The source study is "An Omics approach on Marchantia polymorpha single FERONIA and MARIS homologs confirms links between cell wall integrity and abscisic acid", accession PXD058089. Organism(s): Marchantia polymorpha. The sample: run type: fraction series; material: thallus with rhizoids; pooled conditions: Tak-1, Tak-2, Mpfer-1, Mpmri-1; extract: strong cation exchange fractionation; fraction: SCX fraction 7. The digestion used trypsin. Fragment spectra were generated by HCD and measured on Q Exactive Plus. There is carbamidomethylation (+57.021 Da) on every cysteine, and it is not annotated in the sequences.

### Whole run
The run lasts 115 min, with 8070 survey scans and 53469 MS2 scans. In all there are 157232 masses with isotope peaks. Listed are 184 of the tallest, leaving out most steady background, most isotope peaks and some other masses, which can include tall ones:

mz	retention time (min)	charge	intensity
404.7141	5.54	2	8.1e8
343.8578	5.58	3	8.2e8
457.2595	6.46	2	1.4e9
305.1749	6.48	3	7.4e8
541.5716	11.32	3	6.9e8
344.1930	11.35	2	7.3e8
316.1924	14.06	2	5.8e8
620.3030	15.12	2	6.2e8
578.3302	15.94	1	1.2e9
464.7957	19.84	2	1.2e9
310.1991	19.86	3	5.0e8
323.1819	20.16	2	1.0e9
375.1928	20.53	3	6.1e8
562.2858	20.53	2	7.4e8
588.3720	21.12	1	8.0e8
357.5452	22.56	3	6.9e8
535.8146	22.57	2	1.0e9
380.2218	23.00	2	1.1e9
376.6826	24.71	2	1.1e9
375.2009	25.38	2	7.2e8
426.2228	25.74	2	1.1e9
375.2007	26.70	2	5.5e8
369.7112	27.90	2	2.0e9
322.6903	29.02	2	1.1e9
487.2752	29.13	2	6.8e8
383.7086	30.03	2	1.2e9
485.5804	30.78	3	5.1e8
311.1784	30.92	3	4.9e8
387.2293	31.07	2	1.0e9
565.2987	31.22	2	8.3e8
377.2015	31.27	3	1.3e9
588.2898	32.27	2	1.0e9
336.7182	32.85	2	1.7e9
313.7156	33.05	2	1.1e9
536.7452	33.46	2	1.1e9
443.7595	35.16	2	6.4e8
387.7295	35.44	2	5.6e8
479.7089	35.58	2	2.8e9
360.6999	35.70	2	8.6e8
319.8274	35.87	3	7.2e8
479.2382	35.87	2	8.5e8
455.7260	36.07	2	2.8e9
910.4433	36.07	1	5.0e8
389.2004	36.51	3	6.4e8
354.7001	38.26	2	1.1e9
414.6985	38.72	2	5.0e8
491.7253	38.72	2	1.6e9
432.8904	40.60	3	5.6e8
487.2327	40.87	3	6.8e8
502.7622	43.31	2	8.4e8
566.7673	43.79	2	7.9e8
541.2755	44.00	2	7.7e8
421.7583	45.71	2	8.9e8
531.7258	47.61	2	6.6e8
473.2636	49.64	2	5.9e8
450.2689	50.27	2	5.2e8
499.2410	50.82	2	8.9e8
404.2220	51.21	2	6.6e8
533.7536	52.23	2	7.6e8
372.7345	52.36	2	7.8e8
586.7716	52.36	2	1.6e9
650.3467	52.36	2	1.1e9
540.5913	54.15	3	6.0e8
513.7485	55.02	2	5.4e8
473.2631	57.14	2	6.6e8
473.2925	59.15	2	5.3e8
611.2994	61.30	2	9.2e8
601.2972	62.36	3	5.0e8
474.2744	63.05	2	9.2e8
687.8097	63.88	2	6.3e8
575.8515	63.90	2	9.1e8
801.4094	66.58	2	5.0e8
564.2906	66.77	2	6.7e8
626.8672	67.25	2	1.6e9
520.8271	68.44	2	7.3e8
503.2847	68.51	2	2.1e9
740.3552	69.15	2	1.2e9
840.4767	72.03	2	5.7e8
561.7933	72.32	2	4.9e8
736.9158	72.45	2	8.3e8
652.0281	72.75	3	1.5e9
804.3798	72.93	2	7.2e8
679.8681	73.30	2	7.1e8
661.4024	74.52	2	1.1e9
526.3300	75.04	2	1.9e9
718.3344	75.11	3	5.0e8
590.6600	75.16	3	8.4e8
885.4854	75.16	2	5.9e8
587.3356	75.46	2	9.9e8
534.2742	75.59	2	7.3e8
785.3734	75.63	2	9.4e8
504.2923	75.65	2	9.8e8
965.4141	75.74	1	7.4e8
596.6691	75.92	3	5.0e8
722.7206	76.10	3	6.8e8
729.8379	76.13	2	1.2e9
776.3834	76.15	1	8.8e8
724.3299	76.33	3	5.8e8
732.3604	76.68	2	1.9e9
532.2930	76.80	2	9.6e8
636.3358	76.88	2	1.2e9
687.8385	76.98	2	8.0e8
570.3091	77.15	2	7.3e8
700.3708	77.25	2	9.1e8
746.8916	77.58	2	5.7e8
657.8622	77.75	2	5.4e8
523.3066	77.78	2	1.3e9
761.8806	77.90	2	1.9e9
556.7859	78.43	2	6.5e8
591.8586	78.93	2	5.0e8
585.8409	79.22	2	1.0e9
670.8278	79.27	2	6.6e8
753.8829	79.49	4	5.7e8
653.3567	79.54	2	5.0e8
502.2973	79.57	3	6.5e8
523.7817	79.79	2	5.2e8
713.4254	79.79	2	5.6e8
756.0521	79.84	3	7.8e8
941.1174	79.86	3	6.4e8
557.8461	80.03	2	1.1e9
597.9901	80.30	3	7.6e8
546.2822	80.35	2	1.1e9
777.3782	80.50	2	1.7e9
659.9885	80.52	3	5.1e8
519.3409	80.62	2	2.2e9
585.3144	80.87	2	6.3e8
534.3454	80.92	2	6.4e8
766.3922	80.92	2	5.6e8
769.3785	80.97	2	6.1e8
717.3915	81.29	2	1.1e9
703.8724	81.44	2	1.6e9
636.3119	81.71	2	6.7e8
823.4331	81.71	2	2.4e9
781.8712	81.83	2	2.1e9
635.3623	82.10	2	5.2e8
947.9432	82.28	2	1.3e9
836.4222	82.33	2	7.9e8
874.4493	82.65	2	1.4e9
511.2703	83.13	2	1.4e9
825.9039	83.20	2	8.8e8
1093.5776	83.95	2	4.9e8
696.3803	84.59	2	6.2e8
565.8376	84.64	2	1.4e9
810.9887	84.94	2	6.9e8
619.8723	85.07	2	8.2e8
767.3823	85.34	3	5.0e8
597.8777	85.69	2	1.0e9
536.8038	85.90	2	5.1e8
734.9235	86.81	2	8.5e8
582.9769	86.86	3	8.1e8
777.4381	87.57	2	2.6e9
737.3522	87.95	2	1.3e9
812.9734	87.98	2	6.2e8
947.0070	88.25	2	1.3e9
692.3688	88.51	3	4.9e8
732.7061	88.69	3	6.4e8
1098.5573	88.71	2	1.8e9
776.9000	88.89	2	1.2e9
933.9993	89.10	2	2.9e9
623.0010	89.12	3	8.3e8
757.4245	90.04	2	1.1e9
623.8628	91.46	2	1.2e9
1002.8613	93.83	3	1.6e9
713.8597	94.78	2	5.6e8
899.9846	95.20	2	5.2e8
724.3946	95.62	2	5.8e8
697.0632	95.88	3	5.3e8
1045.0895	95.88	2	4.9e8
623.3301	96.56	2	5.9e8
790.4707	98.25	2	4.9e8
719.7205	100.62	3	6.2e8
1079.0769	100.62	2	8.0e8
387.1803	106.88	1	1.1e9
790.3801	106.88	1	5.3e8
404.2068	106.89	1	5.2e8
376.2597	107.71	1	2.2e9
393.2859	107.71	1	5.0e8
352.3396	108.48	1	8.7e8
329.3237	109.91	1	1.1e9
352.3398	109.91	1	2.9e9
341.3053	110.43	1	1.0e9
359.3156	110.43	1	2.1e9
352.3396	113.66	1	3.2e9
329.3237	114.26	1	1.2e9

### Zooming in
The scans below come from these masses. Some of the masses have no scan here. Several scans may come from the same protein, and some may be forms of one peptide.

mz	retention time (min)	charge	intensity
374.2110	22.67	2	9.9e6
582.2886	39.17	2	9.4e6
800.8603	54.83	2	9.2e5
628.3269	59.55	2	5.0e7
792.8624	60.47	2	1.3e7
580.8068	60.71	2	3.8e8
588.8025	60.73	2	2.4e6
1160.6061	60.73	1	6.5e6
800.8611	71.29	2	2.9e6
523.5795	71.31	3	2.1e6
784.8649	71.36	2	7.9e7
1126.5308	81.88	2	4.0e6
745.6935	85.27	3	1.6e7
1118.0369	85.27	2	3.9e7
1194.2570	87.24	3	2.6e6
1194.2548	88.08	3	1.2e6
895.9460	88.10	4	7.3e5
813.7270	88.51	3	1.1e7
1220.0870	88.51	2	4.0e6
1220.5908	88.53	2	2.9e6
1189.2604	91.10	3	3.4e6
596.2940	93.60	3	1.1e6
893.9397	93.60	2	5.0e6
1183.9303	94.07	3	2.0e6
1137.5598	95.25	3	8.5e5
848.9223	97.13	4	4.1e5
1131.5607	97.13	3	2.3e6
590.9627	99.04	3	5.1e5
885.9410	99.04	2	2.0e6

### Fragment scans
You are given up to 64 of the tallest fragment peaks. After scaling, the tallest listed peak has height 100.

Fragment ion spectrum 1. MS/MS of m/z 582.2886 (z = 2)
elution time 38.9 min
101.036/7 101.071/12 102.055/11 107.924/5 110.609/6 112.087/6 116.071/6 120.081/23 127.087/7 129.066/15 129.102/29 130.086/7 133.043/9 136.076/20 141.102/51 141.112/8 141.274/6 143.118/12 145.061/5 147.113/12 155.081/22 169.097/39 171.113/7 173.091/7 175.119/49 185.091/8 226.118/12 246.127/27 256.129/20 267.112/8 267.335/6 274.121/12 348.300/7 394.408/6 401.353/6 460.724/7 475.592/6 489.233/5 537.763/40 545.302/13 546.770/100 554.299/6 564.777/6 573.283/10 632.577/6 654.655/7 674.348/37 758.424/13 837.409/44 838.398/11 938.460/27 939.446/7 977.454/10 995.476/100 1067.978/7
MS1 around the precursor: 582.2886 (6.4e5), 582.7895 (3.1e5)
Interpretation: APGTYEQLER (prob. 99%)
From: glutamate-1-semialdehyde 2,1-aminomutase (MARPO_0094s0038, A0A2R6WG96)
Annotated peaks:
  175.119 y1
  545.302 y4
  674.348 y5
  837.409 y6
  938.460 y7
  995.476 y8
  546.770 y9++
  169.097 b2
  226.118 b3
  460.724 y7-H2O++
  489.233 y8-H2O++
  537.763 y9-H2O++
  141.102 a2
  573.283 precursor-H2O++
  127.087 internal PG-CO
  155.081 internal PG
  256.129 internal PGT
  101.071 Imm-Q
  102.055 Imm-E
  112.087 Imm-R-NH3
  136.076 Imm-Y

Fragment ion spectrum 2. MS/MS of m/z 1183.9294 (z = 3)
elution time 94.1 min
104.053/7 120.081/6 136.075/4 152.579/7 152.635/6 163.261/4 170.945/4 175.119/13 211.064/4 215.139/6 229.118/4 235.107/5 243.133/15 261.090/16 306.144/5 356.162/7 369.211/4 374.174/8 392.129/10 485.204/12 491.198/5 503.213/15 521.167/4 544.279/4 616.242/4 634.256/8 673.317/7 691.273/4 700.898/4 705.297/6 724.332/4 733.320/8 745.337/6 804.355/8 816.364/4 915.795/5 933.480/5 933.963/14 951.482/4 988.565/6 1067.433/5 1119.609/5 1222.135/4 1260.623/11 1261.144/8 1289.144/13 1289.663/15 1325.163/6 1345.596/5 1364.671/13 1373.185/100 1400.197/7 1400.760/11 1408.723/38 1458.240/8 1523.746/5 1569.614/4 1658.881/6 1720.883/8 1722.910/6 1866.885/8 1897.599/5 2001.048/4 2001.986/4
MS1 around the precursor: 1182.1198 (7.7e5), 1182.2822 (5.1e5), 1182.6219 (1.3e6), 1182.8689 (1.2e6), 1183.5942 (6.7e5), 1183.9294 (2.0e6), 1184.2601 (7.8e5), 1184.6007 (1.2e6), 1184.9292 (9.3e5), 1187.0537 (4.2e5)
Interpretation: EIMEMVAPAGPMYQAGTLSGNPLAMTAGIETLKR with an M+1 precursor (prob. 90%)
From: glutamate-1-semialdehyde 2,1-aminomutase (MARPO_0094s0038, A0A2R6WG96)
Annotated peaks:
  175.119 y1
  988.565 y9
  1119.609 y10
  1400.760 y13
  700.898 y13++
  1658.881 y16
  2001.048 y20
  1260.623 y24++
  1289.144 y25++
  1373.185 y27++
  1408.723 y28++
  1458.240 y29++
  1523.746 y30++
  243.133 b2
  374.174 b3
  503.213 b4
  634.256 b5
  733.320 b6
  804.355 b7
  1364.671 y27-NH3++
  1400.197 y28-NH3++
  356.162 b3-H2O
  485.204 b4-H2O
  616.242 b5-H2O
  215.139 a2
  261.090 internal ME
  392.129 internal MEM
  491.198 internal MEMV
  104.053 Imm-M
  136.075 Imm-Y

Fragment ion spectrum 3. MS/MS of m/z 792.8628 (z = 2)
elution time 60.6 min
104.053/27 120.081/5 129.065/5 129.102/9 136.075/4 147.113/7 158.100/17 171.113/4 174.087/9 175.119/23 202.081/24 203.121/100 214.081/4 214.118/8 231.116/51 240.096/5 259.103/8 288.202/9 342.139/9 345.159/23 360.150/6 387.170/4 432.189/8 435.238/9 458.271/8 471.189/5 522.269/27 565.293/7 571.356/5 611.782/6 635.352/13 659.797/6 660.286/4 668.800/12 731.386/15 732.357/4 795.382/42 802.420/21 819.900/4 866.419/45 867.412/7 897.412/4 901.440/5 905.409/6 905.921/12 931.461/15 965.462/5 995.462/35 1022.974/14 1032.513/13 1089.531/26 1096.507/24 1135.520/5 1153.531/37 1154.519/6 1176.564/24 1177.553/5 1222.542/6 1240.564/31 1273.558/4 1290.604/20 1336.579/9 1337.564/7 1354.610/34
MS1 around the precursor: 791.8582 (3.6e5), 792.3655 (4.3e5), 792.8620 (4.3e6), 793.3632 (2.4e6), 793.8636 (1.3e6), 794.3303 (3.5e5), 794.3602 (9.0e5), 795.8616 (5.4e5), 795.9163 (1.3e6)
Interpretation: MVNSGTEACLSM(+15.99)LR (prob. 99%)
From: glutamate-1-semialdehyde 2,1-aminomutase (MARPO_0094s0038, A0A2R6WG96)
Annotated peaks:
  175.119 y1
  288.202 y2
  435.238 y3
  522.269 y4
  635.352 y5
  795.382 y6
  866.419 y7
  995.462 y8
  1096.507 y9
  1153.531 y10
  1240.564 y11
  1354.610 y12
  231.116 b2
  345.159 b3
  432.189 b4
  458.271 y4-CH4SO
  571.356 y5-CH4SO
  731.386 y6-CH4SO
  802.420 y7-CH4SO
  931.461 y8-CH4SO
  1032.513 y9-CH4SO
  1089.531 y10-CH4SO
  1135.520 y10-H2O
  1176.564 y11-CH4SO
  1222.542 y11-H2O
  611.782 y11-H2O++
  1290.604 y12-CH4SO
  668.800 y12-H2O++
  203.121 a2
  174.087 internal NS-CO
  202.081 internal NS
  214.118 internal VN
  259.103 internal NSG
  360.150 internal NSGT
  104.053 Imm-M

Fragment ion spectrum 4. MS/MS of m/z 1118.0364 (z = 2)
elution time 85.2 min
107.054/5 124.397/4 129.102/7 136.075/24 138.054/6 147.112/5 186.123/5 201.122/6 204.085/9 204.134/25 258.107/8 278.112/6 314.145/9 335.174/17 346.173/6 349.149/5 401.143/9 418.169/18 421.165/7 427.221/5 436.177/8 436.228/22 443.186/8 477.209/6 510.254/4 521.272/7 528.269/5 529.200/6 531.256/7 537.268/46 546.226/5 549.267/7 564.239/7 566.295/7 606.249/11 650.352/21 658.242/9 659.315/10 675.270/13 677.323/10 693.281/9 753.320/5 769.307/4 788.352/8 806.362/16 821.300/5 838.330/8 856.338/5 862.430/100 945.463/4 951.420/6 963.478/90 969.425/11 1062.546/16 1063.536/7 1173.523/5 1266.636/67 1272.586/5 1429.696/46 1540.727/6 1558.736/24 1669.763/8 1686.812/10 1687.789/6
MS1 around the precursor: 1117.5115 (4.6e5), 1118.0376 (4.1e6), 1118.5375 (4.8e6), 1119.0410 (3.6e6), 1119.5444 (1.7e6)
Interpretation: ISYGGAQEYFGVTPDITTMGK (prob. 99%)
From: glutamate-1-semialdehyde 2,1-aminomutase (MARPO_0094s0038, A0A2R6WG96)
Annotated peaks:
  147.112 y1
  204.134 y2
  335.174 y3
  537.268 y5
  650.352 y6
  862.430 y8
  963.478 y9
  1062.546 y10
  1266.636 y12
  1429.696 y13
  1558.736 y14
  1686.812 y15
  201.122 b2
  549.267 b6
  677.323 b7
  806.362 b8
  969.425 b9
  1173.523 b11
  1272.586 b12
  129.102 y1-H2O
  186.123 y2-H2O
  945.463 y9-H2O
  1540.727 y14-H2O
  1669.763 y15-NH3
  346.173 b3-H2O
  531.256 b6-H2O
  659.315 b7-H2O
  788.352 b8-H2O
  951.420 b9-H2O
  521.272 a6
  258.107 internal QE
  278.112 internal YGG
  314.145 internal GGAQ
  349.149 internal YGGA
  427.221 internal TPDI
  528.269 internal PDITT
  136.075 Imm-Y

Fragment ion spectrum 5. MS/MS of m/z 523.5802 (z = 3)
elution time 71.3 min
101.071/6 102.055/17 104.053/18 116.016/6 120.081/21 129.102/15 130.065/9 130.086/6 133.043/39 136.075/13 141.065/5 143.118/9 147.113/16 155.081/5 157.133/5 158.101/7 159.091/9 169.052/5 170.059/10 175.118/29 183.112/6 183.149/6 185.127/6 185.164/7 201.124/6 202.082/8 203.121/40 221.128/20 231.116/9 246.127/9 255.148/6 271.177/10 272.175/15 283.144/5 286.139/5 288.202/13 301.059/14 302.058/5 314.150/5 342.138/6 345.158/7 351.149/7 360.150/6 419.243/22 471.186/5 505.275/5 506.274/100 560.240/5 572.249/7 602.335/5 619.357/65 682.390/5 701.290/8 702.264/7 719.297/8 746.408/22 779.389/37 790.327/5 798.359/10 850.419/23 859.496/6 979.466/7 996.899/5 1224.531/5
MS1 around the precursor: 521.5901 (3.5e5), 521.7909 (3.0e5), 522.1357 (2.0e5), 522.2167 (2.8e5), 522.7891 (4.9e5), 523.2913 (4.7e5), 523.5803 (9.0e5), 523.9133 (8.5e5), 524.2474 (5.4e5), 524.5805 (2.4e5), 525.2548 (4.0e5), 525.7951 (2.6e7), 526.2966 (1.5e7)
Relative to scan 3, this peptide measures about 15.99 Da lighter. Recurring here: scan 3's b2, b3, y1 and y2. Moved by the same mass: that scan's y3 to 419.243, y4 to 506.274, y5 to 619.357, y6 to 779.389, y7 to 850.419.
Interpretation: MVNSGTEACLSMLR (prob. 99%)
From: glutamate-1-semialdehyde 2,1-aminomutase (MARPO_0094s0038, A0A2R6WG96)
Annotated peaks:
  175.118 y1
  288.202 y2
  419.243 y3
  506.274 y4
  619.357 y5
  779.389 y6
  850.419 y7
  979.466 y8
  231.116 b2
  345.158 b3
  719.297 b7
  271.177 y2-NH3
  602.335 y5-NH3
  572.249 b6-H2O
  701.290 b7-H2O
  203.121 a2
  183.112 internal LS-H2O
  201.124 internal LS
  202.082 internal NS
  360.150 internal NSGT
  102.055 Imm-E
  104.053 Imm-M
  133.043 Imm-C(cam)

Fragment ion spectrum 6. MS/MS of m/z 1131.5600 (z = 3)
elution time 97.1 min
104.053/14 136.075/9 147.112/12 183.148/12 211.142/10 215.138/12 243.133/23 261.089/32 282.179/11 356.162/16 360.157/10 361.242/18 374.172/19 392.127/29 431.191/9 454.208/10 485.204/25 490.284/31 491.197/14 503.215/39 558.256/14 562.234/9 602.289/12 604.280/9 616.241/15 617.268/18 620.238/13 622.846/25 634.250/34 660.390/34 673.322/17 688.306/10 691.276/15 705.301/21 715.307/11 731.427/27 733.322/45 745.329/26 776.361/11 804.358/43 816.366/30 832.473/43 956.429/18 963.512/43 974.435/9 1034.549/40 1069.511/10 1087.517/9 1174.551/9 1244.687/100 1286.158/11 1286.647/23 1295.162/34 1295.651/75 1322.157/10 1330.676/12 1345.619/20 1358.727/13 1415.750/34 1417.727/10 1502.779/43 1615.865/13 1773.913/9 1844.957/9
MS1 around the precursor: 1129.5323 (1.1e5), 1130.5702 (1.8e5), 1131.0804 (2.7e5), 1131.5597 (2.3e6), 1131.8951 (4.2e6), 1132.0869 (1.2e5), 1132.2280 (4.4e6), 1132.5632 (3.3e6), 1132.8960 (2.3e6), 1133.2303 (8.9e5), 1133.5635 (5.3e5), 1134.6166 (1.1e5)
Interpretation: EIMEMVAPAGPMYQAGTLSGNPLAMTAGIETLK (prob. 99%)
From: glutamate-1-semialdehyde 2,1-aminomutase (MARPO_0094s0038, A0A2R6WG96)
Annotated peaks:
  147.112 y1
  361.242 y3
  490.284 y4
  660.390 y6
  731.427 y7
  832.473 y8
  963.512 y9
  1034.549 y10
  1244.687 y12
  622.846 y12++
  1358.727 y13
  1415.750 y14
  1502.779 y15
  1615.865 y16
  1844.957 y19
  1330.676 y27++
  243.133 b2
  374.172 b3
  503.215 b4
  634.250 b5
  733.322 b6
  804.358 b7
  1286.647 y26-NH3++
  1322.157 y27-NH3++
  356.162 b3-H2O
  485.204 b4-H2O
  616.241 b5-H2O
  715.307 b6-H2O
  215.138 a2
  776.361 a7
  183.148 internal PL-CO
  211.142 internal PL
  261.089 internal ME
  282.179 internal PLA
  360.157 internal EMV
  392.127 internal MEM
  431.191 internal EMVA
  454.208 internal PAGPM
  491.197 internal MEMV
  617.268 internal PAGPMY
  104.053 Imm-M
  136.075 Imm-Y

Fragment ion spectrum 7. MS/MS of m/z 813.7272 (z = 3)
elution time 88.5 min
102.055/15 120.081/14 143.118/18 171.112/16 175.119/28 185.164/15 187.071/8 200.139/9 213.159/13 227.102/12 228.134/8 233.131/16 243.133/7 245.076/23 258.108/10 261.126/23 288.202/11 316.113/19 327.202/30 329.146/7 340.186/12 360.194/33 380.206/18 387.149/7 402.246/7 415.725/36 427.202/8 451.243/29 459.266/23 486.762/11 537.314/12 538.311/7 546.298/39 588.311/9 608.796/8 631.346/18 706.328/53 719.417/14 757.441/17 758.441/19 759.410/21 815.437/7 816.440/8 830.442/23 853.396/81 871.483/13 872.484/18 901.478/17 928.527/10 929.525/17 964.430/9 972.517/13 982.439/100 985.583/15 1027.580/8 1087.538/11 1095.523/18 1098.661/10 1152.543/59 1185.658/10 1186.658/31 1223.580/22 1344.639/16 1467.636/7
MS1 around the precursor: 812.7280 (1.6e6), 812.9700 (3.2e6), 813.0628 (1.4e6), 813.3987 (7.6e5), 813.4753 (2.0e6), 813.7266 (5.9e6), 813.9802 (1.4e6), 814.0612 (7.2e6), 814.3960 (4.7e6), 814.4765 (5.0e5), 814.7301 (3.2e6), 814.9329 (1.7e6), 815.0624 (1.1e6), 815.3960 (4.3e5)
Interpretation: M(+15.99)LVTGLQAAADEAGIEFCSGNIR (prob. 99%)
From: glutamate-1-semialdehyde 2,1-aminomutase (MARPO_0094s0038, A0A2R6WG96)
Annotated peaks:
  175.119 y1
  288.202 y2
  402.246 y3
  459.266 y4
  546.298 y5
  706.328 y6
  853.396 y7
  427.202 y7++
  982.439 y8
  1095.523 y9
  1152.543 y10
  1223.580 y11
  261.126 b2
  360.194 b3
  631.346 b6
  759.410 b7
  830.442 b8
  901.478 b9
  972.517 b10
  1087.538 b11
  1344.639 b14
  964.430 y8-H2O
  233.131 a2
  143.118 internal GL-CO
  171.112 internal GL
  187.071 internal AD
  200.139 internal NI-CO
  228.134 internal NI
  243.133 internal IE
  245.076 internal DE
  258.108 internal AAD
  316.113 internal ADE
  329.146 internal AAAD
  387.149 internal AADE
  102.055 Imm-E
  120.081 Imm-F
Probable second peptide in the scan: IVNIGTVLQVGDGIAR (2+), giving b2 213.159, b3 327.202, y6 588.311, y8 815.437, y10 1027.580, y12 1185.658

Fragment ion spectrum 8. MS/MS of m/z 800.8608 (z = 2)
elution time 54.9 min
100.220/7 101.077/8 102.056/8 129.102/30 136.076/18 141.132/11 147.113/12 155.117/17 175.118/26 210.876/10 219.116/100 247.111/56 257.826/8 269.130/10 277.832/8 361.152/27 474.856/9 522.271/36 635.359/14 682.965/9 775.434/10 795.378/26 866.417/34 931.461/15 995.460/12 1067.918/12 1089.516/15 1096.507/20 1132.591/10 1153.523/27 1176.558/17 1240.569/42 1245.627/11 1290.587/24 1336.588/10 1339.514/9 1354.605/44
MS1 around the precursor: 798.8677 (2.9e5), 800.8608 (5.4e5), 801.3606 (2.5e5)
Compared with scan 3, the neutral mass is about 16.00 Da heavier. Shared peaks include that scan's y5, y6, y7, y8, y9, y10, y11 and y12. Shifted by that mass: that scan's b2 to 247.111, b3 to 361.152.
Interpretation: M(+15.99)VNSGTEACLSM(+15.99)LR (prob. 99%)
From: glutamate-1-semialdehyde 2,1-aminomutase (MARPO_0094s0038, A0A2R6WG96)
Annotated peaks:
  175.118 y1
  522.271 y4
  635.359 y5
  795.378 y6
  866.417 y7
  995.460 y8
  1096.507 y9
  1153.523 y10
  1240.569 y11
  1354.605 y12
  247.111 b2
  361.152 b3
  931.461 y8-CH4SO
  1176.558 y11-CH4SO
  1336.588 y12-H2O
  219.116 a2
  102.056 Imm-E

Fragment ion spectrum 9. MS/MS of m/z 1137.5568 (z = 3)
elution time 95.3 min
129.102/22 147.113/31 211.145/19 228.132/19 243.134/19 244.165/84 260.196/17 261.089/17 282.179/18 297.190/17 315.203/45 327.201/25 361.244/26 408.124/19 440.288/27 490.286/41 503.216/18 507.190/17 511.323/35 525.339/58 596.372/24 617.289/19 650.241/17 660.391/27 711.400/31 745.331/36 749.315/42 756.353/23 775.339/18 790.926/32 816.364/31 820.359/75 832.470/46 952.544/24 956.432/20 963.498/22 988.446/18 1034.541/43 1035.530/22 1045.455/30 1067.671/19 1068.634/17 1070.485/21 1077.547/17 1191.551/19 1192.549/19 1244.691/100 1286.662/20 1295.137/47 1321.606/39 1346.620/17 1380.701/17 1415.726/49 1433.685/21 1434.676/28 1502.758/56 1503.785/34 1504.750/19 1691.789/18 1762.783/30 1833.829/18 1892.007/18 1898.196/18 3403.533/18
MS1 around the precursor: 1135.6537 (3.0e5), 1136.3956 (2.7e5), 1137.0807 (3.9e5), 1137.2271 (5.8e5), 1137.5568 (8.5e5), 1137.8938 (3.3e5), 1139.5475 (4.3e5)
Interpretation: EIMEM(+15.99)VAPAGPMYQAGTLSGN(+0.98)PLAMTAGIETLK with an M+1 precursor (prob. 50%); EIMEM(+15.99)VAPAGPMYQAGTLSGNPLAMTAGIETLK with an M+2 precursor (prob. 35%)
From: glutamate-1-semialdehyde 2,1-aminomutase (MARPO_0094s0038, A0A2R6WG96)
Annotated peaks (top candidate):
  147.113 y1
  260.196 y2
  361.244 y3
  490.286 y4
  660.391 y6
  832.470 y8
  1034.541 y10
  1244.691 y12
  1503.785 y15
  1380.701 y28++
  243.134 b2
  503.216 b4
  650.241 b5
  749.315 b6
  820.359 b7
  988.446 b9
  1045.455 b10
  129.102 y1-H2O
  1286.662 y26-H2O++
  756.353 b7-CH4SO
  282.179 internal PLA
  408.124 internal MEM(+15.99)
  507.190 internal MEM(+15.99)V

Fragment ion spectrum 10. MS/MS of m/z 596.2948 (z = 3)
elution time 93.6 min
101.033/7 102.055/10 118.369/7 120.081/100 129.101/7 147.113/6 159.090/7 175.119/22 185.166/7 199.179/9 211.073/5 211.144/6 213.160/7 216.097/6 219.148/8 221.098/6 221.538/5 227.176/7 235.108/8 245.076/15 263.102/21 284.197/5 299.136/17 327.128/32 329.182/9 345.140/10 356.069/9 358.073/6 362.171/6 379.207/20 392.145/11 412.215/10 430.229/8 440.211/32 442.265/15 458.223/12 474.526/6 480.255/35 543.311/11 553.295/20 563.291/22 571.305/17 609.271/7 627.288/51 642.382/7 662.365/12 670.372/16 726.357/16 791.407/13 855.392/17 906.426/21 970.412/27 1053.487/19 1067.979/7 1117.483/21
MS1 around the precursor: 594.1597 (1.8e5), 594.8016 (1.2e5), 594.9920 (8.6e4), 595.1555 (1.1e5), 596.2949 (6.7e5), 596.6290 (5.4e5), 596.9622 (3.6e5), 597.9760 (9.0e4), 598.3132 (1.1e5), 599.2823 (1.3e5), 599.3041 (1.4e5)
Interpretation: ESGALLVFDEVM(+15.99)TGFR (prob. 99%)
From: glutamate-1-semialdehyde 2,1-aminomutase (MARPO_0094s0038, A0A2R6WG96)
Annotated peaks:
  175.119 y1
  379.207 y3
  480.255 y4
  627.288 y5
  726.357 y6
  855.392 y7
  970.412 y8
  1117.483 y9
  345.140 b4
  458.223 b5
  571.305 b6
  670.372 b7
  563.291 y5-CH4SO
  609.271 y5-H2O
  906.426 y8-CH4SO
  327.128 b4-H2O
  440.211 b5-H2O
  553.295 b6-H2O
  102.055 a1
  430.229 a5
  543.311 a6
  642.382 a7
  185.166 internal LV-CO
  199.179 internal LL-CO
  213.160 internal LV
  216.097 internal SGA
  227.176 internal LL
  235.108 internal FD-CO
  245.076 internal DE
  263.102 internal FD
  329.182 internal SGAL
  362.171 internal VFD
  392.145 internal FDE
  120.081 Imm-F

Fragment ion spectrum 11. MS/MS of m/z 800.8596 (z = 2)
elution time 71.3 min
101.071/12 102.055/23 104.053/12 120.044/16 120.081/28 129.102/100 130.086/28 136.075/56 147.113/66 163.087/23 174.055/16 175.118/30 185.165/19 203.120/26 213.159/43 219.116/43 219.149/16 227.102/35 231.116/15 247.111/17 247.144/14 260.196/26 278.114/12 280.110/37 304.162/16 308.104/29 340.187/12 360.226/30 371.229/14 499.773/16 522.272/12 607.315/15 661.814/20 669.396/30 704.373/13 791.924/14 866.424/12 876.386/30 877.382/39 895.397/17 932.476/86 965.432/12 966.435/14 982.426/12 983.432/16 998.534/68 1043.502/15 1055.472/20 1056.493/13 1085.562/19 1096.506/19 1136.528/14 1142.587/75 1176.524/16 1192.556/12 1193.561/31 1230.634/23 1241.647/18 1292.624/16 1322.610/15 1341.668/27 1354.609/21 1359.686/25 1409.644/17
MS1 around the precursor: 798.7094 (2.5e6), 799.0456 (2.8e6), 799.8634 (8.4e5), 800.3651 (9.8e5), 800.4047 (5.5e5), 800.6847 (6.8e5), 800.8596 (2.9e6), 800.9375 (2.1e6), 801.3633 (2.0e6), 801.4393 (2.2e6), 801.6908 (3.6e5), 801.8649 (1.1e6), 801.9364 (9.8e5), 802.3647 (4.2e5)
The same precursor as scan 8, but 16 min later. Shared peaks include scan 8's b2, y1, y4, y7, y9 and y12.
Interpretation: M(+15.99)VNSGTEACLSM(+15.99)LR (prob. 90%)
From: glutamate-1-semialdehyde 2,1-aminomutase (MARPO_0094s0038, A0A2R6WG96)
Annotated peaks:
  175.118 y1
  522.272 y4
  866.424 y7
  1096.506 y9
  1354.609 y12
  247.111 b2
  219.116 a2
  102.055 Imm-E
  104.053 Imm-M
Probable second peptide in the scan: IVFVGSPVNSQVAQR (2+), giving b2 213.159, b3 360.226, y9 998.534, y10 1085.562, y11 1142.587

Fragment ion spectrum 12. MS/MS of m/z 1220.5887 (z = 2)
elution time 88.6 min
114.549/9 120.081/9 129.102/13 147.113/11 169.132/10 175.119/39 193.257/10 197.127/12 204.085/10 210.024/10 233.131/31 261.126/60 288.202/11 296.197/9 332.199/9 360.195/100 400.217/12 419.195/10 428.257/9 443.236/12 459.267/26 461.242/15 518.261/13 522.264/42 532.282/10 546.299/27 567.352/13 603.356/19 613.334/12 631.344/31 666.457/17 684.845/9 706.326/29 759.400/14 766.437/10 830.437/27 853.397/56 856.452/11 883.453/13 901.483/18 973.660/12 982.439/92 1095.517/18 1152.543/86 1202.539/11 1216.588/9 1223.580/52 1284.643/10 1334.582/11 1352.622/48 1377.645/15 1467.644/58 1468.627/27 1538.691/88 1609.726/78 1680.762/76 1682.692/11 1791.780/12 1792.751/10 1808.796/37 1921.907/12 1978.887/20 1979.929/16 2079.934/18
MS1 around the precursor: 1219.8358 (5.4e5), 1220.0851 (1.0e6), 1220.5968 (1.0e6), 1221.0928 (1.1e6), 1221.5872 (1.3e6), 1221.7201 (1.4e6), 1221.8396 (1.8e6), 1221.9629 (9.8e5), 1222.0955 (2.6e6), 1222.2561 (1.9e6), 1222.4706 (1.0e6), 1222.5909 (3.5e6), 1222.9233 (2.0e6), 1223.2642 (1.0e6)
Interpretation: M(+15.99)LVTGLQAAADEAGIEFCSGNIR with an M+1 precursor (prob. 99%)
From: glutamate-1-semialdehyde 2,1-aminomutase (MARPO_0094s0038, A0A2R6WG96)
Annotated peaks:
  175.119 y1
  288.202 y2
  459.267 y4
  546.299 y5
  706.326 y6
  853.397 y7
  982.439 y8
  1095.517 y9
  1152.543 y10
  1223.580 y11
  1352.622 y12
  1467.644 y13
  1538.691 y14
  1609.726 y15
  1680.762 y16
  1921.907 y18
  261.126 b2
  360.195 b3
  461.242 b4
  518.261 b5
  631.344 b6
  759.400 b7
  830.437 b8
  901.483 b9
  1216.588 b12
  1791.780 y17-NH3
  197.127 b2-CH4SO
  296.197 b3-CH4SO
  443.236 b4-H2O
  567.352 b6-CH4SO
  613.334 b6-H2O
  233.131 a2
  332.199 a3
  603.356 a6
  400.217 internal TGLQ
  120.081 Imm-F

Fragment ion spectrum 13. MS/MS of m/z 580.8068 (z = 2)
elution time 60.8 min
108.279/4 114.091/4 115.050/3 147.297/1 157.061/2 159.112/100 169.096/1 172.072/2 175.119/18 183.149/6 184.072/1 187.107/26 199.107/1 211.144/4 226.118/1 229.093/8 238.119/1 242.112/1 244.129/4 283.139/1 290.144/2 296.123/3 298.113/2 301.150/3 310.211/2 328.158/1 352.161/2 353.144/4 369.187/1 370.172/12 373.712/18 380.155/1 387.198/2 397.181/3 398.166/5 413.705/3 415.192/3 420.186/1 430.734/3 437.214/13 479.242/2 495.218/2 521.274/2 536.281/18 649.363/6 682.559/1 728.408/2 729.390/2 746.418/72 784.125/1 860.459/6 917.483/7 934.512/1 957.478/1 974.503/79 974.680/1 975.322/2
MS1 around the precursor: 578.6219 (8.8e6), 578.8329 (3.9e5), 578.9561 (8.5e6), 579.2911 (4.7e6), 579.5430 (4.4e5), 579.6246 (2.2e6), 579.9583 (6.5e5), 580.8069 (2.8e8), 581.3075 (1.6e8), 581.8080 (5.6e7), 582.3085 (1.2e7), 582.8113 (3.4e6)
Interpretation: SVGGNPIVFDR (prob. 99%)
From: glutamate-1-semialdehyde 2,1-aminomutase (MARPO_0094s0038, A0A2R6WG96)
Annotated peaks:
  175.119 y1
  290.144 y2
  437.214 y3
  536.281 y4
  649.363 y5
  746.418 y6
  373.712 y6++
  860.459 y7
  430.734 y7++
  917.483 y8
  974.503 y9
  187.107 b2
  244.129 b3
  301.150 b4
  415.192 b5
  420.186 y3-NH3
  728.408 y6-H2O
  729.390 y6-NH3
  957.478 y9-NH3
  479.242 y9-NH3++
  169.096 b2-H2O
  226.118 b3-H2O
  283.139 b4-H2O
  397.181 b5-H2O
  398.166 b5-NH3
  495.218 b6-NH3
  159.112 a2
  387.198 a5
  115.050 internal GG
  172.072 internal GN
  183.149 internal PI-CO
  211.144 internal PI
  229.093 internal GGN
  310.211 internal PIV
  328.158 internal VGGN

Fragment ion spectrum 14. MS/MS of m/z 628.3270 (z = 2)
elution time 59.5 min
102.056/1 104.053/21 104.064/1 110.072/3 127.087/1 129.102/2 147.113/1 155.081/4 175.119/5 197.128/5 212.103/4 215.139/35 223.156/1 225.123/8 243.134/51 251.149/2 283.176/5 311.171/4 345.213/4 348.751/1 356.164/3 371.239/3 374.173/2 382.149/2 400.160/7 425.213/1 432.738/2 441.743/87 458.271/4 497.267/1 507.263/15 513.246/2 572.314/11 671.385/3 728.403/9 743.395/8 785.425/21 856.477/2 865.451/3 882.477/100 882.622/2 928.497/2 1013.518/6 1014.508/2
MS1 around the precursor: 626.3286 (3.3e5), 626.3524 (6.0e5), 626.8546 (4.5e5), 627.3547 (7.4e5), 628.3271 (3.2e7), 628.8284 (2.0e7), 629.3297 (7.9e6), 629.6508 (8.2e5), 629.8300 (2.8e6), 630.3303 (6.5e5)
Interpretation: ELMPGGVNSPVR (prob. 99%)
From: glutamate-1-semialdehyde 2,1-aminomutase (MARPO_0094s0038, A0A2R6WG96)
Annotated peaks:
  175.119 y1
  371.239 y3
  458.271 y4
  572.314 y5
  671.385 y6
  728.403 y7
  785.425 y8
  882.477 y9
  441.743 y9++
  1013.518 y10
  507.263 y10++
  243.134 b2
  374.173 b3
  865.451 y9-NH3
  432.738 y9-H2O++
  225.123 b2-H2O
  356.164 b3-H2O
  102.056 a1
  215.139 a2
  127.087 internal PG-CO
  155.081 internal PG
  197.128 internal PV
  212.103 internal PGG
  311.171 internal PGGV
  425.213 internal PGGVN
  104.053 Imm-M

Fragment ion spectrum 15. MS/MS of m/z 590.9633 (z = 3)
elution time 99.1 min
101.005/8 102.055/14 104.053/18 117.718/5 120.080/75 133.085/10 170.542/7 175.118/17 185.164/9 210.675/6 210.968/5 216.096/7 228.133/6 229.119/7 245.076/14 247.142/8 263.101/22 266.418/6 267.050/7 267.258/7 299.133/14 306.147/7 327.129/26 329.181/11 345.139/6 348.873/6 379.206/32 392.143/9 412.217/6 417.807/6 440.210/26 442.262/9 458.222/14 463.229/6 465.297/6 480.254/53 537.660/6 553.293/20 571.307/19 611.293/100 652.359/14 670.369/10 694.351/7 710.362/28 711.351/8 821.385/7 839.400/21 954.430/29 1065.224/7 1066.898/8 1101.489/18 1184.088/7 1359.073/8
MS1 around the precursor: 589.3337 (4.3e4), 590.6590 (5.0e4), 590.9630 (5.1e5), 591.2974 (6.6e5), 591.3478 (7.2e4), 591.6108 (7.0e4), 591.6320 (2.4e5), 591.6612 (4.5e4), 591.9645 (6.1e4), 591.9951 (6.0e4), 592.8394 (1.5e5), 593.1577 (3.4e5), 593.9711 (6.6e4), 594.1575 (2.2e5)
Relative to scan 10, this peptide measures about 15.99 Da lighter. Shared peaks include that scan's b4, b5, b6, b7, y1, y3 and y4. Moved by the same mass: scan 10's y5 to 611.293, y6 to 710.362, y7 to 839.400, y8 to 954.430, y9 to 1101.489.
Interpretation: ESGALLVFDEVMTGFR (prob. 99%)
From: glutamate-1-semialdehyde 2,1-aminomutase (MARPO_0094s0038, A0A2R6WG96)
Annotated peaks:
  175.118 y1
  379.206 y3
  480.254 y4
  611.293 y5
  306.147 y5++
  710.362 y6
  839.400 y7
  954.430 y8
  1101.489 y9
  345.139 b4
  458.222 b5
  571.307 b6
  670.369 b7
  463.229 y4-NH3
  821.385 y7-H2O
  327.129 b4-H2O
  440.210 b5-H2O
  553.293 b6-H2O
  652.359 b7-H2O
  102.055 a1
  216.096 internal SGA
  229.119 internal EV
  245.076 internal DE
  247.142 internal VF
  263.101 internal FD
  329.181 internal SGAL
  392.143 internal FDE
  104.053 Imm-M
  120.080 Imm-F

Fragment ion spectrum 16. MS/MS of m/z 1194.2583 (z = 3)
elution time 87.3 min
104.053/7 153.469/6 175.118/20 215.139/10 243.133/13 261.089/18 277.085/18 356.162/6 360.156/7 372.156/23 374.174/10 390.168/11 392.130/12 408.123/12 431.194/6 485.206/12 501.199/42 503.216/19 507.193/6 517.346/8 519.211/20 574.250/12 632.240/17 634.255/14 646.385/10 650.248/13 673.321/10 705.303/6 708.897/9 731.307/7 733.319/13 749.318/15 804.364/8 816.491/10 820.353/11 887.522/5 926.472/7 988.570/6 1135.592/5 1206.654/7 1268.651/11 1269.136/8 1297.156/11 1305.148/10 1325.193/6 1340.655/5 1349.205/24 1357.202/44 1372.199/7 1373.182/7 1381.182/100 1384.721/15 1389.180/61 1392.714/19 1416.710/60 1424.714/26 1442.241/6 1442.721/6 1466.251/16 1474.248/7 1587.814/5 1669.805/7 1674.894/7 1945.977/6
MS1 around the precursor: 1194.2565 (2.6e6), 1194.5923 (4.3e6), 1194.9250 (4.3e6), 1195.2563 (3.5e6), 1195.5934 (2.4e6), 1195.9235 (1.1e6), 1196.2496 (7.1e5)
Interpretation: EIM(+15.99)EMVAPAGPMYQAGTLSGNPLAM(+15.99)TAGIETLKR (prob. 75%); EIMEM(+15.99)VAPAGPMYQAGTLSGNPLAM(+15.99)TAGIETLKR (prob. 25%)
From: glutamate-1-semialdehyde 2,1-aminomutase (MARPO_0094s0038, A0A2R6WG96)
Annotated peaks (top candidate):
  175.118 y1
  517.346 y4
  646.385 y5
  816.491 y7
  887.522 y8
  988.570 y9
  1135.592 y10
  1206.654 y11
  708.897 y13++
  1674.894 y16
  1268.651 y24++
  1297.156 y25++
  1381.182 y27++
  1416.710 y28++
  1466.251 y29++
  1669.805 y32++
  243.133 b2
  390.168 b3
  519.211 b4
  650.248 b5
  749.318 b6
  820.353 b7
  1349.205 y27-CH4SO++
  1372.199 y27-H2O++
  1384.721 y28-CH4SO++
  372.156 b3-H2O
  501.199 b4-H2O
  632.240 b5-H2O
  731.307 b6-H2O
  215.139 a2
  261.089 internal EM
  277.085 internal M(+15.99)E
  360.156 internal EMV
  408.123 internal M(+15.99)EM
  431.194 internal EMVA
  507.193 internal M(+15.99)EMV
  104.053 Imm-M

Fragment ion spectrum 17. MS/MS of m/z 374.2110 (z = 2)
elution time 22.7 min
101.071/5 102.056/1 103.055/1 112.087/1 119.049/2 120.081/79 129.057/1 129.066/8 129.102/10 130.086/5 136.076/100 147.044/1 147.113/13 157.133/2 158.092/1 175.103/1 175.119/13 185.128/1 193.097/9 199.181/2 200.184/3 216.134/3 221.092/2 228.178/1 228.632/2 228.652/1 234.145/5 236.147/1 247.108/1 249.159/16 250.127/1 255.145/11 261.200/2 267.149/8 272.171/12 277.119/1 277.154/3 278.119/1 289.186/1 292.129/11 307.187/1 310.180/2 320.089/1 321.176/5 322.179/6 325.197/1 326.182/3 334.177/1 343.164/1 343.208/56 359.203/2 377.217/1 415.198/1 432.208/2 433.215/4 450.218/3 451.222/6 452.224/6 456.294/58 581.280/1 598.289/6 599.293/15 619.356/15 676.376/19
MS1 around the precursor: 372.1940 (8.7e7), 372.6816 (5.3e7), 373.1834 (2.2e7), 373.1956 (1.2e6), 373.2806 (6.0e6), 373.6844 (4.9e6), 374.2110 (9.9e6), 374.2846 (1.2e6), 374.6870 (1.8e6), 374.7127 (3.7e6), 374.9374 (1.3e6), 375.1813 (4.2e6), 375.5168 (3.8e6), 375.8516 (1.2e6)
Interpretation: AGYIAPR (prob. 99%)
From: glutamate-1-semialdehyde 2,1-aminomutase (MARPO_0094s0038, A0A2R6WG96)
Annotated peaks:
  175.119 y1
  272.171 y2
  343.208 y3
  456.294 y4
  228.652 y4++
  619.356 y5
  310.180 y5++
  676.376 y6
  129.066 b2
  292.129 b3
  158.092 y1-NH3
  255.145 y2-NH3
  325.197 y3-H2O
  326.182 y3-NH3
  101.071 a2
  157.133 internal IA-CO
  185.128 internal IA
  193.097 internal GY-CO
  221.092 internal GY
  249.159 internal YI-CO
  277.154 internal YI
  334.177 internal GYI
  112.087 Imm-R-NH3
  136.076 Imm-Y

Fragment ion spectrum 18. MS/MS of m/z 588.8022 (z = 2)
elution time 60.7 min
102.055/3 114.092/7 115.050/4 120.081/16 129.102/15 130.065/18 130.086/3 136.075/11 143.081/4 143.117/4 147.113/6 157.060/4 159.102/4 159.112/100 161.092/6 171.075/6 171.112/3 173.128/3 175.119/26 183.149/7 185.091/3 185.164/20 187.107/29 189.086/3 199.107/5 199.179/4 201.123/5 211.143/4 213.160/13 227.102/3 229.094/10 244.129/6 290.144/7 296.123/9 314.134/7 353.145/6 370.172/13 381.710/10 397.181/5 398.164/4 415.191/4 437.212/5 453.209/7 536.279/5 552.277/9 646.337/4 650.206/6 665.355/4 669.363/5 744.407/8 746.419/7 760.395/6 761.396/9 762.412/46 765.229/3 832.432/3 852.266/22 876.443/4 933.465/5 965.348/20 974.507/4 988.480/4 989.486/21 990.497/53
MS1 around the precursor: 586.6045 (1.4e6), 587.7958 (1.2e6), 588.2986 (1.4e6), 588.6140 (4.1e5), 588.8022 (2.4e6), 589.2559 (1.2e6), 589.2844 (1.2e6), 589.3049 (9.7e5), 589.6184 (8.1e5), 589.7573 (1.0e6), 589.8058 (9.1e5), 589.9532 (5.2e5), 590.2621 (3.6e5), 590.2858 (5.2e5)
Interpretation: unknown

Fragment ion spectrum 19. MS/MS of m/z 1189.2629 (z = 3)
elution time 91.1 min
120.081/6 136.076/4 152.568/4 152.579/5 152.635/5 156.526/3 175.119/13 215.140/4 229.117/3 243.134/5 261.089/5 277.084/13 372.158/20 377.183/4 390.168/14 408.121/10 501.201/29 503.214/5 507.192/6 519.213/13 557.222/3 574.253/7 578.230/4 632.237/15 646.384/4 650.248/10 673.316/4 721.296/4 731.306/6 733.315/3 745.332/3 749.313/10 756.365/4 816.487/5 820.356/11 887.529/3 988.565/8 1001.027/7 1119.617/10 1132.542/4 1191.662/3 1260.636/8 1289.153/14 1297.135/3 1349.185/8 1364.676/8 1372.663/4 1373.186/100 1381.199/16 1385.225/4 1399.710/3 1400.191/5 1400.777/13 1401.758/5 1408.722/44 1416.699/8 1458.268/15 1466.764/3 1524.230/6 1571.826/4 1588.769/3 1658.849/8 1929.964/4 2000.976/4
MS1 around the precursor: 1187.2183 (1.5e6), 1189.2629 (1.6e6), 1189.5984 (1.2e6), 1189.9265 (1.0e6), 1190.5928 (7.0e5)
Interpretation: EIM(+15.99)EMVAPAGPMYQAGTLSGNPLAMTAGIETLKR with an M+1 precursor (prob. 90%)
From: glutamate-1-semialdehyde 2,1-aminomutase (MARPO_0094s0038, A0A2R6WG96)
Annotated peaks:
  175.119 y1
  646.384 y5
  816.487 y7
  887.529 y8
  988.565 y9
  1119.617 y10
  1400.777 y13
  1571.826 y15
  1658.849 y16
  1001.027 y20++
  1260.636 y24++
  1289.153 y25++
  1373.186 y27++
  1408.722 y28++
  1458.268 y29++
  243.134 b2
  390.168 b3
  519.213 b4
  650.248 b5
  749.313 b6
  820.356 b7
  1364.676 y27-NH3++
  1399.710 y28-H2O++
  1400.191 y28-NH3++
  372.158 b3-H2O
  501.201 b4-H2O
  632.237 b5-H2O
  731.306 b6-H2O
  215.140 a2
  261.089 internal EM
  277.084 internal M(+15.99)E
  408.121 internal M(+15.99)EM
  507.192 internal M(+15.99)EMV
  136.076 Imm-Y

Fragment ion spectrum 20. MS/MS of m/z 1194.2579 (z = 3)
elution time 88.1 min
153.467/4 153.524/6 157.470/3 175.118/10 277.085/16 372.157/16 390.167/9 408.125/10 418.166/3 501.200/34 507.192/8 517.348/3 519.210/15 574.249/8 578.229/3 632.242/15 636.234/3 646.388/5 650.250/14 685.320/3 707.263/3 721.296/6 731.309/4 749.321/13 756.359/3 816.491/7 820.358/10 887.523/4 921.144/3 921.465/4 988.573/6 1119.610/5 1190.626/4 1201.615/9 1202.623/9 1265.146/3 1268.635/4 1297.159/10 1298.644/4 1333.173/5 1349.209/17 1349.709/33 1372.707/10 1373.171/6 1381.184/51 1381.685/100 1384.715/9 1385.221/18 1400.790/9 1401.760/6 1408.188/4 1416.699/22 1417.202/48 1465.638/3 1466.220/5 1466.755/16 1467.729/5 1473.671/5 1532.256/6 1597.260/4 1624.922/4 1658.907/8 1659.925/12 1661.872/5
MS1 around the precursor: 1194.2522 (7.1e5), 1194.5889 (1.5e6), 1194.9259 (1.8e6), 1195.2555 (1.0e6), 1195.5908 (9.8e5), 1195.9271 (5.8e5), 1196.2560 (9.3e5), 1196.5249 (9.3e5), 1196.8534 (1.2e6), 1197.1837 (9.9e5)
Interpretation: EIM(+15.99)EMVAPAGPM(+15.99)YQAGTLSGNPLAMTAGIETLKR (prob. 90%)
From: glutamate-1-semialdehyde 2,1-aminomutase (MARPO_0094s0038, A0A2R6WG96)
Annotated peaks:
  175.118 y1
  517.348 y4
  646.388 y5
  816.491 y7
  887.523 y8
  988.573 y9
  1119.610 y10
  1400.790 y13
  1658.907 y16
  1268.635 y24++
  1297.159 y25++
  1381.184 y27++
  1416.699 y28++
  390.167 b3
  519.210 b4
  650.250 b5
  749.321 b6
  820.358 b7
  1349.209 y27-CH4SO++
  1372.707 y27-NH3++
  1384.715 y28-CH4SO++
  1408.188 y28-NH3++
  372.157 b3-H2O
  501.200 b4-H2O
  632.242 b5-H2O
  685.320 b6-CH4SO
  731.309 b6-H2O
  756.359 b7-CH4SO
  277.085 internal M(+15.99)E
  408.125 internal M(+15.99)EM
  507.192 internal M(+15.99)EMV
  1349.709 y27-CH4SO++ isotope
  1381.685 y27++ isotope
  1385.221 y28-CH4SO++ isotope
  1417.202 y28++ isotope

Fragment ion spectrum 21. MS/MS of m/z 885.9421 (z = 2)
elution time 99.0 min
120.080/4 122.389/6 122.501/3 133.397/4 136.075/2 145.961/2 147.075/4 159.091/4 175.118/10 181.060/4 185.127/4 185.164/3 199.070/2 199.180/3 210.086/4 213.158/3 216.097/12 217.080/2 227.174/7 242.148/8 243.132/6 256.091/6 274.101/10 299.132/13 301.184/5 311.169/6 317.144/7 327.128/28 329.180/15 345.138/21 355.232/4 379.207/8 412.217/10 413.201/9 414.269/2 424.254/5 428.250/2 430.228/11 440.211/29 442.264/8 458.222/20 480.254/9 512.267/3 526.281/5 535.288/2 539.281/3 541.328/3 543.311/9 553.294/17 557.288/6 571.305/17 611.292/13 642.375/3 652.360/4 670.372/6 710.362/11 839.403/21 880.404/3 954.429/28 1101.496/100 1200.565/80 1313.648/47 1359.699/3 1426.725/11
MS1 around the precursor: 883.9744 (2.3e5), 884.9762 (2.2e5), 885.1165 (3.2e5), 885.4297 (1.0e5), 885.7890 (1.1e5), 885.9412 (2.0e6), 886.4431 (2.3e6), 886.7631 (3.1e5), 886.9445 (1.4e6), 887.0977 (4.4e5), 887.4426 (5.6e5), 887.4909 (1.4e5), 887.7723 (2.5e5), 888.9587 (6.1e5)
The same neutral mass as scan 15, in a different charge state and at about the same time. Recurring here: scan 15's y1, y3, y4, y5, y6, y7, y8 and y9.
Interpretation: ESGALLVFDEVMTGFR (prob. 99%)
From: glutamate-1-semialdehyde 2,1-aminomutase (MARPO_0094s0038, A0A2R6WG96)
Annotated peaks:
  175.118 y1
  379.207 y3
  480.254 y4
  611.292 y5
  710.362 y6
  839.403 y7
  954.429 y8
  1101.496 y9
  1200.565 y10
  1313.648 y11
  1426.725 y12
  217.080 b2
  274.101 b3
  345.138 b4
  458.222 b5
  571.305 b6
  670.372 b7
  199.070 b2-H2O
  256.091 b3-H2O
  327.128 b4-H2O
  440.211 b5-H2O
  553.294 b6-H2O
  652.360 b7-H2O
  317.144 a4
  430.228 a5
  543.311 a6
  642.375 a7
  185.127 internal AL
  185.164 internal LV-CO
  199.180 internal LL-CO
  213.158 internal LV
  216.097 internal SGA
  227.174 internal LL
  242.148 internal GAL
  329.180 internal SGAL
  355.232 internal GALL
  120.080 Imm-F

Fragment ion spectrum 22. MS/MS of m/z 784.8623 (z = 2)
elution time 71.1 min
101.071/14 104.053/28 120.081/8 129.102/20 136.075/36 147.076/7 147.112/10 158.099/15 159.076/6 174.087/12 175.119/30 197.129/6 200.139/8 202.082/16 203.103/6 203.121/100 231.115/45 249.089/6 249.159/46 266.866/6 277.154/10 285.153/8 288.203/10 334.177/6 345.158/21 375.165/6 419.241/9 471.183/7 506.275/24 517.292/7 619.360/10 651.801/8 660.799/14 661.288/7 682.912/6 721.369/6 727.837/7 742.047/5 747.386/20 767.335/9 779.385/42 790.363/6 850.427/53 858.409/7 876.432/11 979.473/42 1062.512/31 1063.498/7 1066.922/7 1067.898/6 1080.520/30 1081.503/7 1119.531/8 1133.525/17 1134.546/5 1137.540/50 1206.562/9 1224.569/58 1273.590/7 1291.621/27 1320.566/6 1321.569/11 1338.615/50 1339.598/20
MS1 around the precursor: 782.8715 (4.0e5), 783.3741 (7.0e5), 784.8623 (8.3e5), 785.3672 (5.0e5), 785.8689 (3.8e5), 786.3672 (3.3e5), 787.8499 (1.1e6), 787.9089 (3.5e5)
Same neutral mass as scan 5, in a different charge state and at about the same time. Shared peaks include that scan's y1, y2, y3, y4, y5, y6, y7 and y8.
Interpretation: MVNSGTEACLSMLR (prob. 99%)
From: glutamate-1-semialdehyde 2,1-aminomutase (MARPO_0094s0038, A0A2R6WG96)
Annotated peaks:
  175.119 y1
  288.203 y2
  419.241 y3
  506.275 y4
  619.360 y5
  779.385 y6
  850.427 y7
  979.473 y8
  1080.520 y9
  1137.540 y10
  1224.569 y11
  1338.615 y12
  231.115 b2
  345.158 b3
  1062.512 y9-H2O
  1063.498 y9-NH3
  1119.531 y10-H2O
  1206.562 y11-H2O
  660.799 y12-H2O++
  203.121 a2
  159.076 internal GT
  174.087 internal NS-CO
  202.082 internal NS
  104.053 Imm-M

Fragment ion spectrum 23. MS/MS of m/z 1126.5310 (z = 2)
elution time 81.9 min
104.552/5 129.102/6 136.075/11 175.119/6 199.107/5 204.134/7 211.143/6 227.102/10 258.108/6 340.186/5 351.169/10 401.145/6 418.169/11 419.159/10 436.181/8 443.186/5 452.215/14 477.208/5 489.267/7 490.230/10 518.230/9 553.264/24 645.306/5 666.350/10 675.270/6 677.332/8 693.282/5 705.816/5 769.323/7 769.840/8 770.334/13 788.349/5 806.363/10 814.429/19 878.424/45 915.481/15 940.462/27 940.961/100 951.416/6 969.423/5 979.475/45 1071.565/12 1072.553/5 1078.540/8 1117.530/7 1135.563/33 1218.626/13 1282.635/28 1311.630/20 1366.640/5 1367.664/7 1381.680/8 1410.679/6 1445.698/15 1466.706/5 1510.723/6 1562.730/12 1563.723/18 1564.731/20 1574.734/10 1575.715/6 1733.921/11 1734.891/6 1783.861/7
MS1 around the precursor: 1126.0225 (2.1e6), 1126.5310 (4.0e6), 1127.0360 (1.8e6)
Interpretation: ISYGGAQEYFGVTPDITTM(+15.99)GK with an M+1 precursor (prob. 99%)
From: glutamate-1-semialdehyde 2,1-aminomutase (MARPO_0094s0038, A0A2R6WG96)
Annotated peaks:
  204.134 y2
  351.169 y3
  452.215 y4
  553.264 y5
  666.350 y6
  878.424 y8
  979.475 y9
  1078.540 y10
  1135.563 y11
  1282.635 y12
  1445.698 y13
  1574.734 y14
  677.332 b7
  806.363 b8
  969.423 b9
  129.102 y1-H2O
  489.267 y5-CH4SO
  814.429 y8-CH4SO
  915.481 y9-CH4SO
  1071.565 y11-CH4SO
  1218.626 y12-CH4SO
  788.349 b8-H2O
  951.416 b9-H2O
  1117.530 precursor-NH3++
  136.075 Imm-Y

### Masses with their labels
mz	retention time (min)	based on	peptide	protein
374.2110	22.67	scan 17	AGYIAPR	glutamate-1-semialdehyde 2,1-aminomutase (A0A2R6WG96)
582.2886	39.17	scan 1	APGTYEQLER	glutamate-1-semialdehyde 2,1-aminomutase (A0A2R6WG96)
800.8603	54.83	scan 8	M(+15.99)VNSGTEACLSM(+15.99)LR	glutamate-1-semialdehyde 2,1-aminomutase (A0A2R6WG96)
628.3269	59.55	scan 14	ELMPGGVNSPVR	glutamate-1-semialdehyde 2,1-aminomutase (A0A2R6WG96)
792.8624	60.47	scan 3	MVNSGTEACLSM(+15.99)LR	glutamate-1-semialdehyde 2,1-aminomutase (A0A2R6WG96)
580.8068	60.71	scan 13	SVGGNPIVFDR	glutamate-1-semialdehyde 2,1-aminomutase (A0A2R6WG96)
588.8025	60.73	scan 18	unassigned	-
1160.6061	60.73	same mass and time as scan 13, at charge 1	SVGGNPIVFDR	glutamate-1-semialdehyde 2,1-aminomutase (A0A2R6WG96)
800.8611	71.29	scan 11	M(+15.99)VNSGTEACLSM(+15.99)LR	glutamate-1-semialdehyde 2,1-aminomutase (A0A2R6WG96)
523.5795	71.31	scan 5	MVNSGTEACLSMLR	glutamate-1-semialdehyde 2,1-aminomutase (A0A2R6WG96)
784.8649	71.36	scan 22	MVNSGTEACLSMLR	glutamate-1-semialdehyde 2,1-aminomutase (A0A2R6WG96)
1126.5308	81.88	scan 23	ISYGGAQEYFGVTPDITTM(+15.99)GK with an M+1 precursor	glutamate-1-semialdehyde 2,1-aminomutase (A0A2R6WG96)
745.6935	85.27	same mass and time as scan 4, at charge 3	ISYGGAQEYFGVTPDITTMGK	glutamate-1-semialdehyde 2,1-aminomutase (A0A2R6WG96)
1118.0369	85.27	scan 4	ISYGGAQEYFGVTPDITTMGK	glutamate-1-semialdehyde 2,1-aminomutase (A0A2R6WG96)
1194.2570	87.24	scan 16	EIM(+15.99)EMVAPAGPMYQAGTLSGNPLAM(+15.99)TAGIETLKR (site uncertain)	glutamate-1-semialdehyde 2,1-aminomutase (A0A2R6WG96)
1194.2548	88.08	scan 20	EIM(+15.99)EMVAPAGPM(+15.99)YQAGTLSGNPLAMTAGIETLKR	glutamate-1-semialdehyde 2,1-aminomutase (A0A2R6WG96)
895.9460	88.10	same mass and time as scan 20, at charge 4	EIM(+15.99)EMVAPAGPM(+15.99)YQAGTLSGNPLAMTAGIETLKR	glutamate-1-semialdehyde 2,1-aminomutase (A0A2R6WG96)
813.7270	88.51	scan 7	M(+15.99)LVTGLQAAADEAGIEFCSGNIR	glutamate-1-semialdehyde 2,1-aminomutase (A0A2R6WG96)
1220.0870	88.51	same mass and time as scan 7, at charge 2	M(+15.99)LVTGLQAAADEAGIEFCSGNIR	glutamate-1-semialdehyde 2,1-aminomutase (A0A2R6WG96)
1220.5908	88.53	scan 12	M(+15.99)LVTGLQAAADEAGIEFCSGNIR with an M+1 precursor	glutamate-1-semialdehyde 2,1-aminomutase (A0A2R6WG96)
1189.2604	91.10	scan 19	EIM(+15.99)EMVAPAGPMYQAGTLSGNPLAMTAGIETLKR with an M+1 precursor	glutamate-1-semialdehyde 2,1-aminomutase (A0A2R6WG96)
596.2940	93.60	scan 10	ESGALLVFDEVM(+15.99)TGFR	glutamate-1-semialdehyde 2,1-aminomutase (A0A2R6WG96)
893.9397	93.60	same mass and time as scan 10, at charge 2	ESGALLVFDEVM(+15.99)TGFR	glutamate-1-semialdehyde 2,1-aminomutase (A0A2R6WG96)
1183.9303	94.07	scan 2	EIMEMVAPAGPMYQAGTLSGNPLAMTAGIETLKR with an M+1 precursor	glutamate-1-semialdehyde 2,1-aminomutase (A0A2R6WG96)
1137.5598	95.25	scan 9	EIMEM(+15.99)VAPAGPMYQAGTLSGN(+0.98)PLAMTAGIETLK with an M+1 precursor (uncertain)	glutamate-1-semialdehyde 2,1-aminomutase (A0A2R6WG96)
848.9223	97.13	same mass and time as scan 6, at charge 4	EIMEMVAPAGPMYQAGTLSGNPLAMTAGIETLK	glutamate-1-semialdehyde 2,1-aminomutase (A0A2R6WG96)
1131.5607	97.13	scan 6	EIMEMVAPAGPMYQAGTLSGNPLAMTAGIETLK	glutamate-1-semialdehyde 2,1-aminomutase (A0A2R6WG96)
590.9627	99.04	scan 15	ESGALLVFDEVMTGFR	glutamate-1-semialdehyde 2,1-aminomutase (A0A2R6WG96)
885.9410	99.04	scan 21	ESGALLVFDEVMTGFR	glutamate-1-semialdehyde 2,1-aminomutase (A0A2R6WG96)

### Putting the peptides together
- Scans 1, 2, 3, 4, 5, 6, 7, 8, 9, 10, 11, 12, 13, 14, 15, 16, 17, 19, 20, 21, 22 and 23: 10 peptides of glutamate-1-semialdehyde 2,1-aminomutase (MARPO_0094s0038, A0A2R6WG96). These scans cover residues 70-81, 85-95, 168-181, 267-273, 286-322, 338-371, 374-383 and 387-409 of its 482 residues.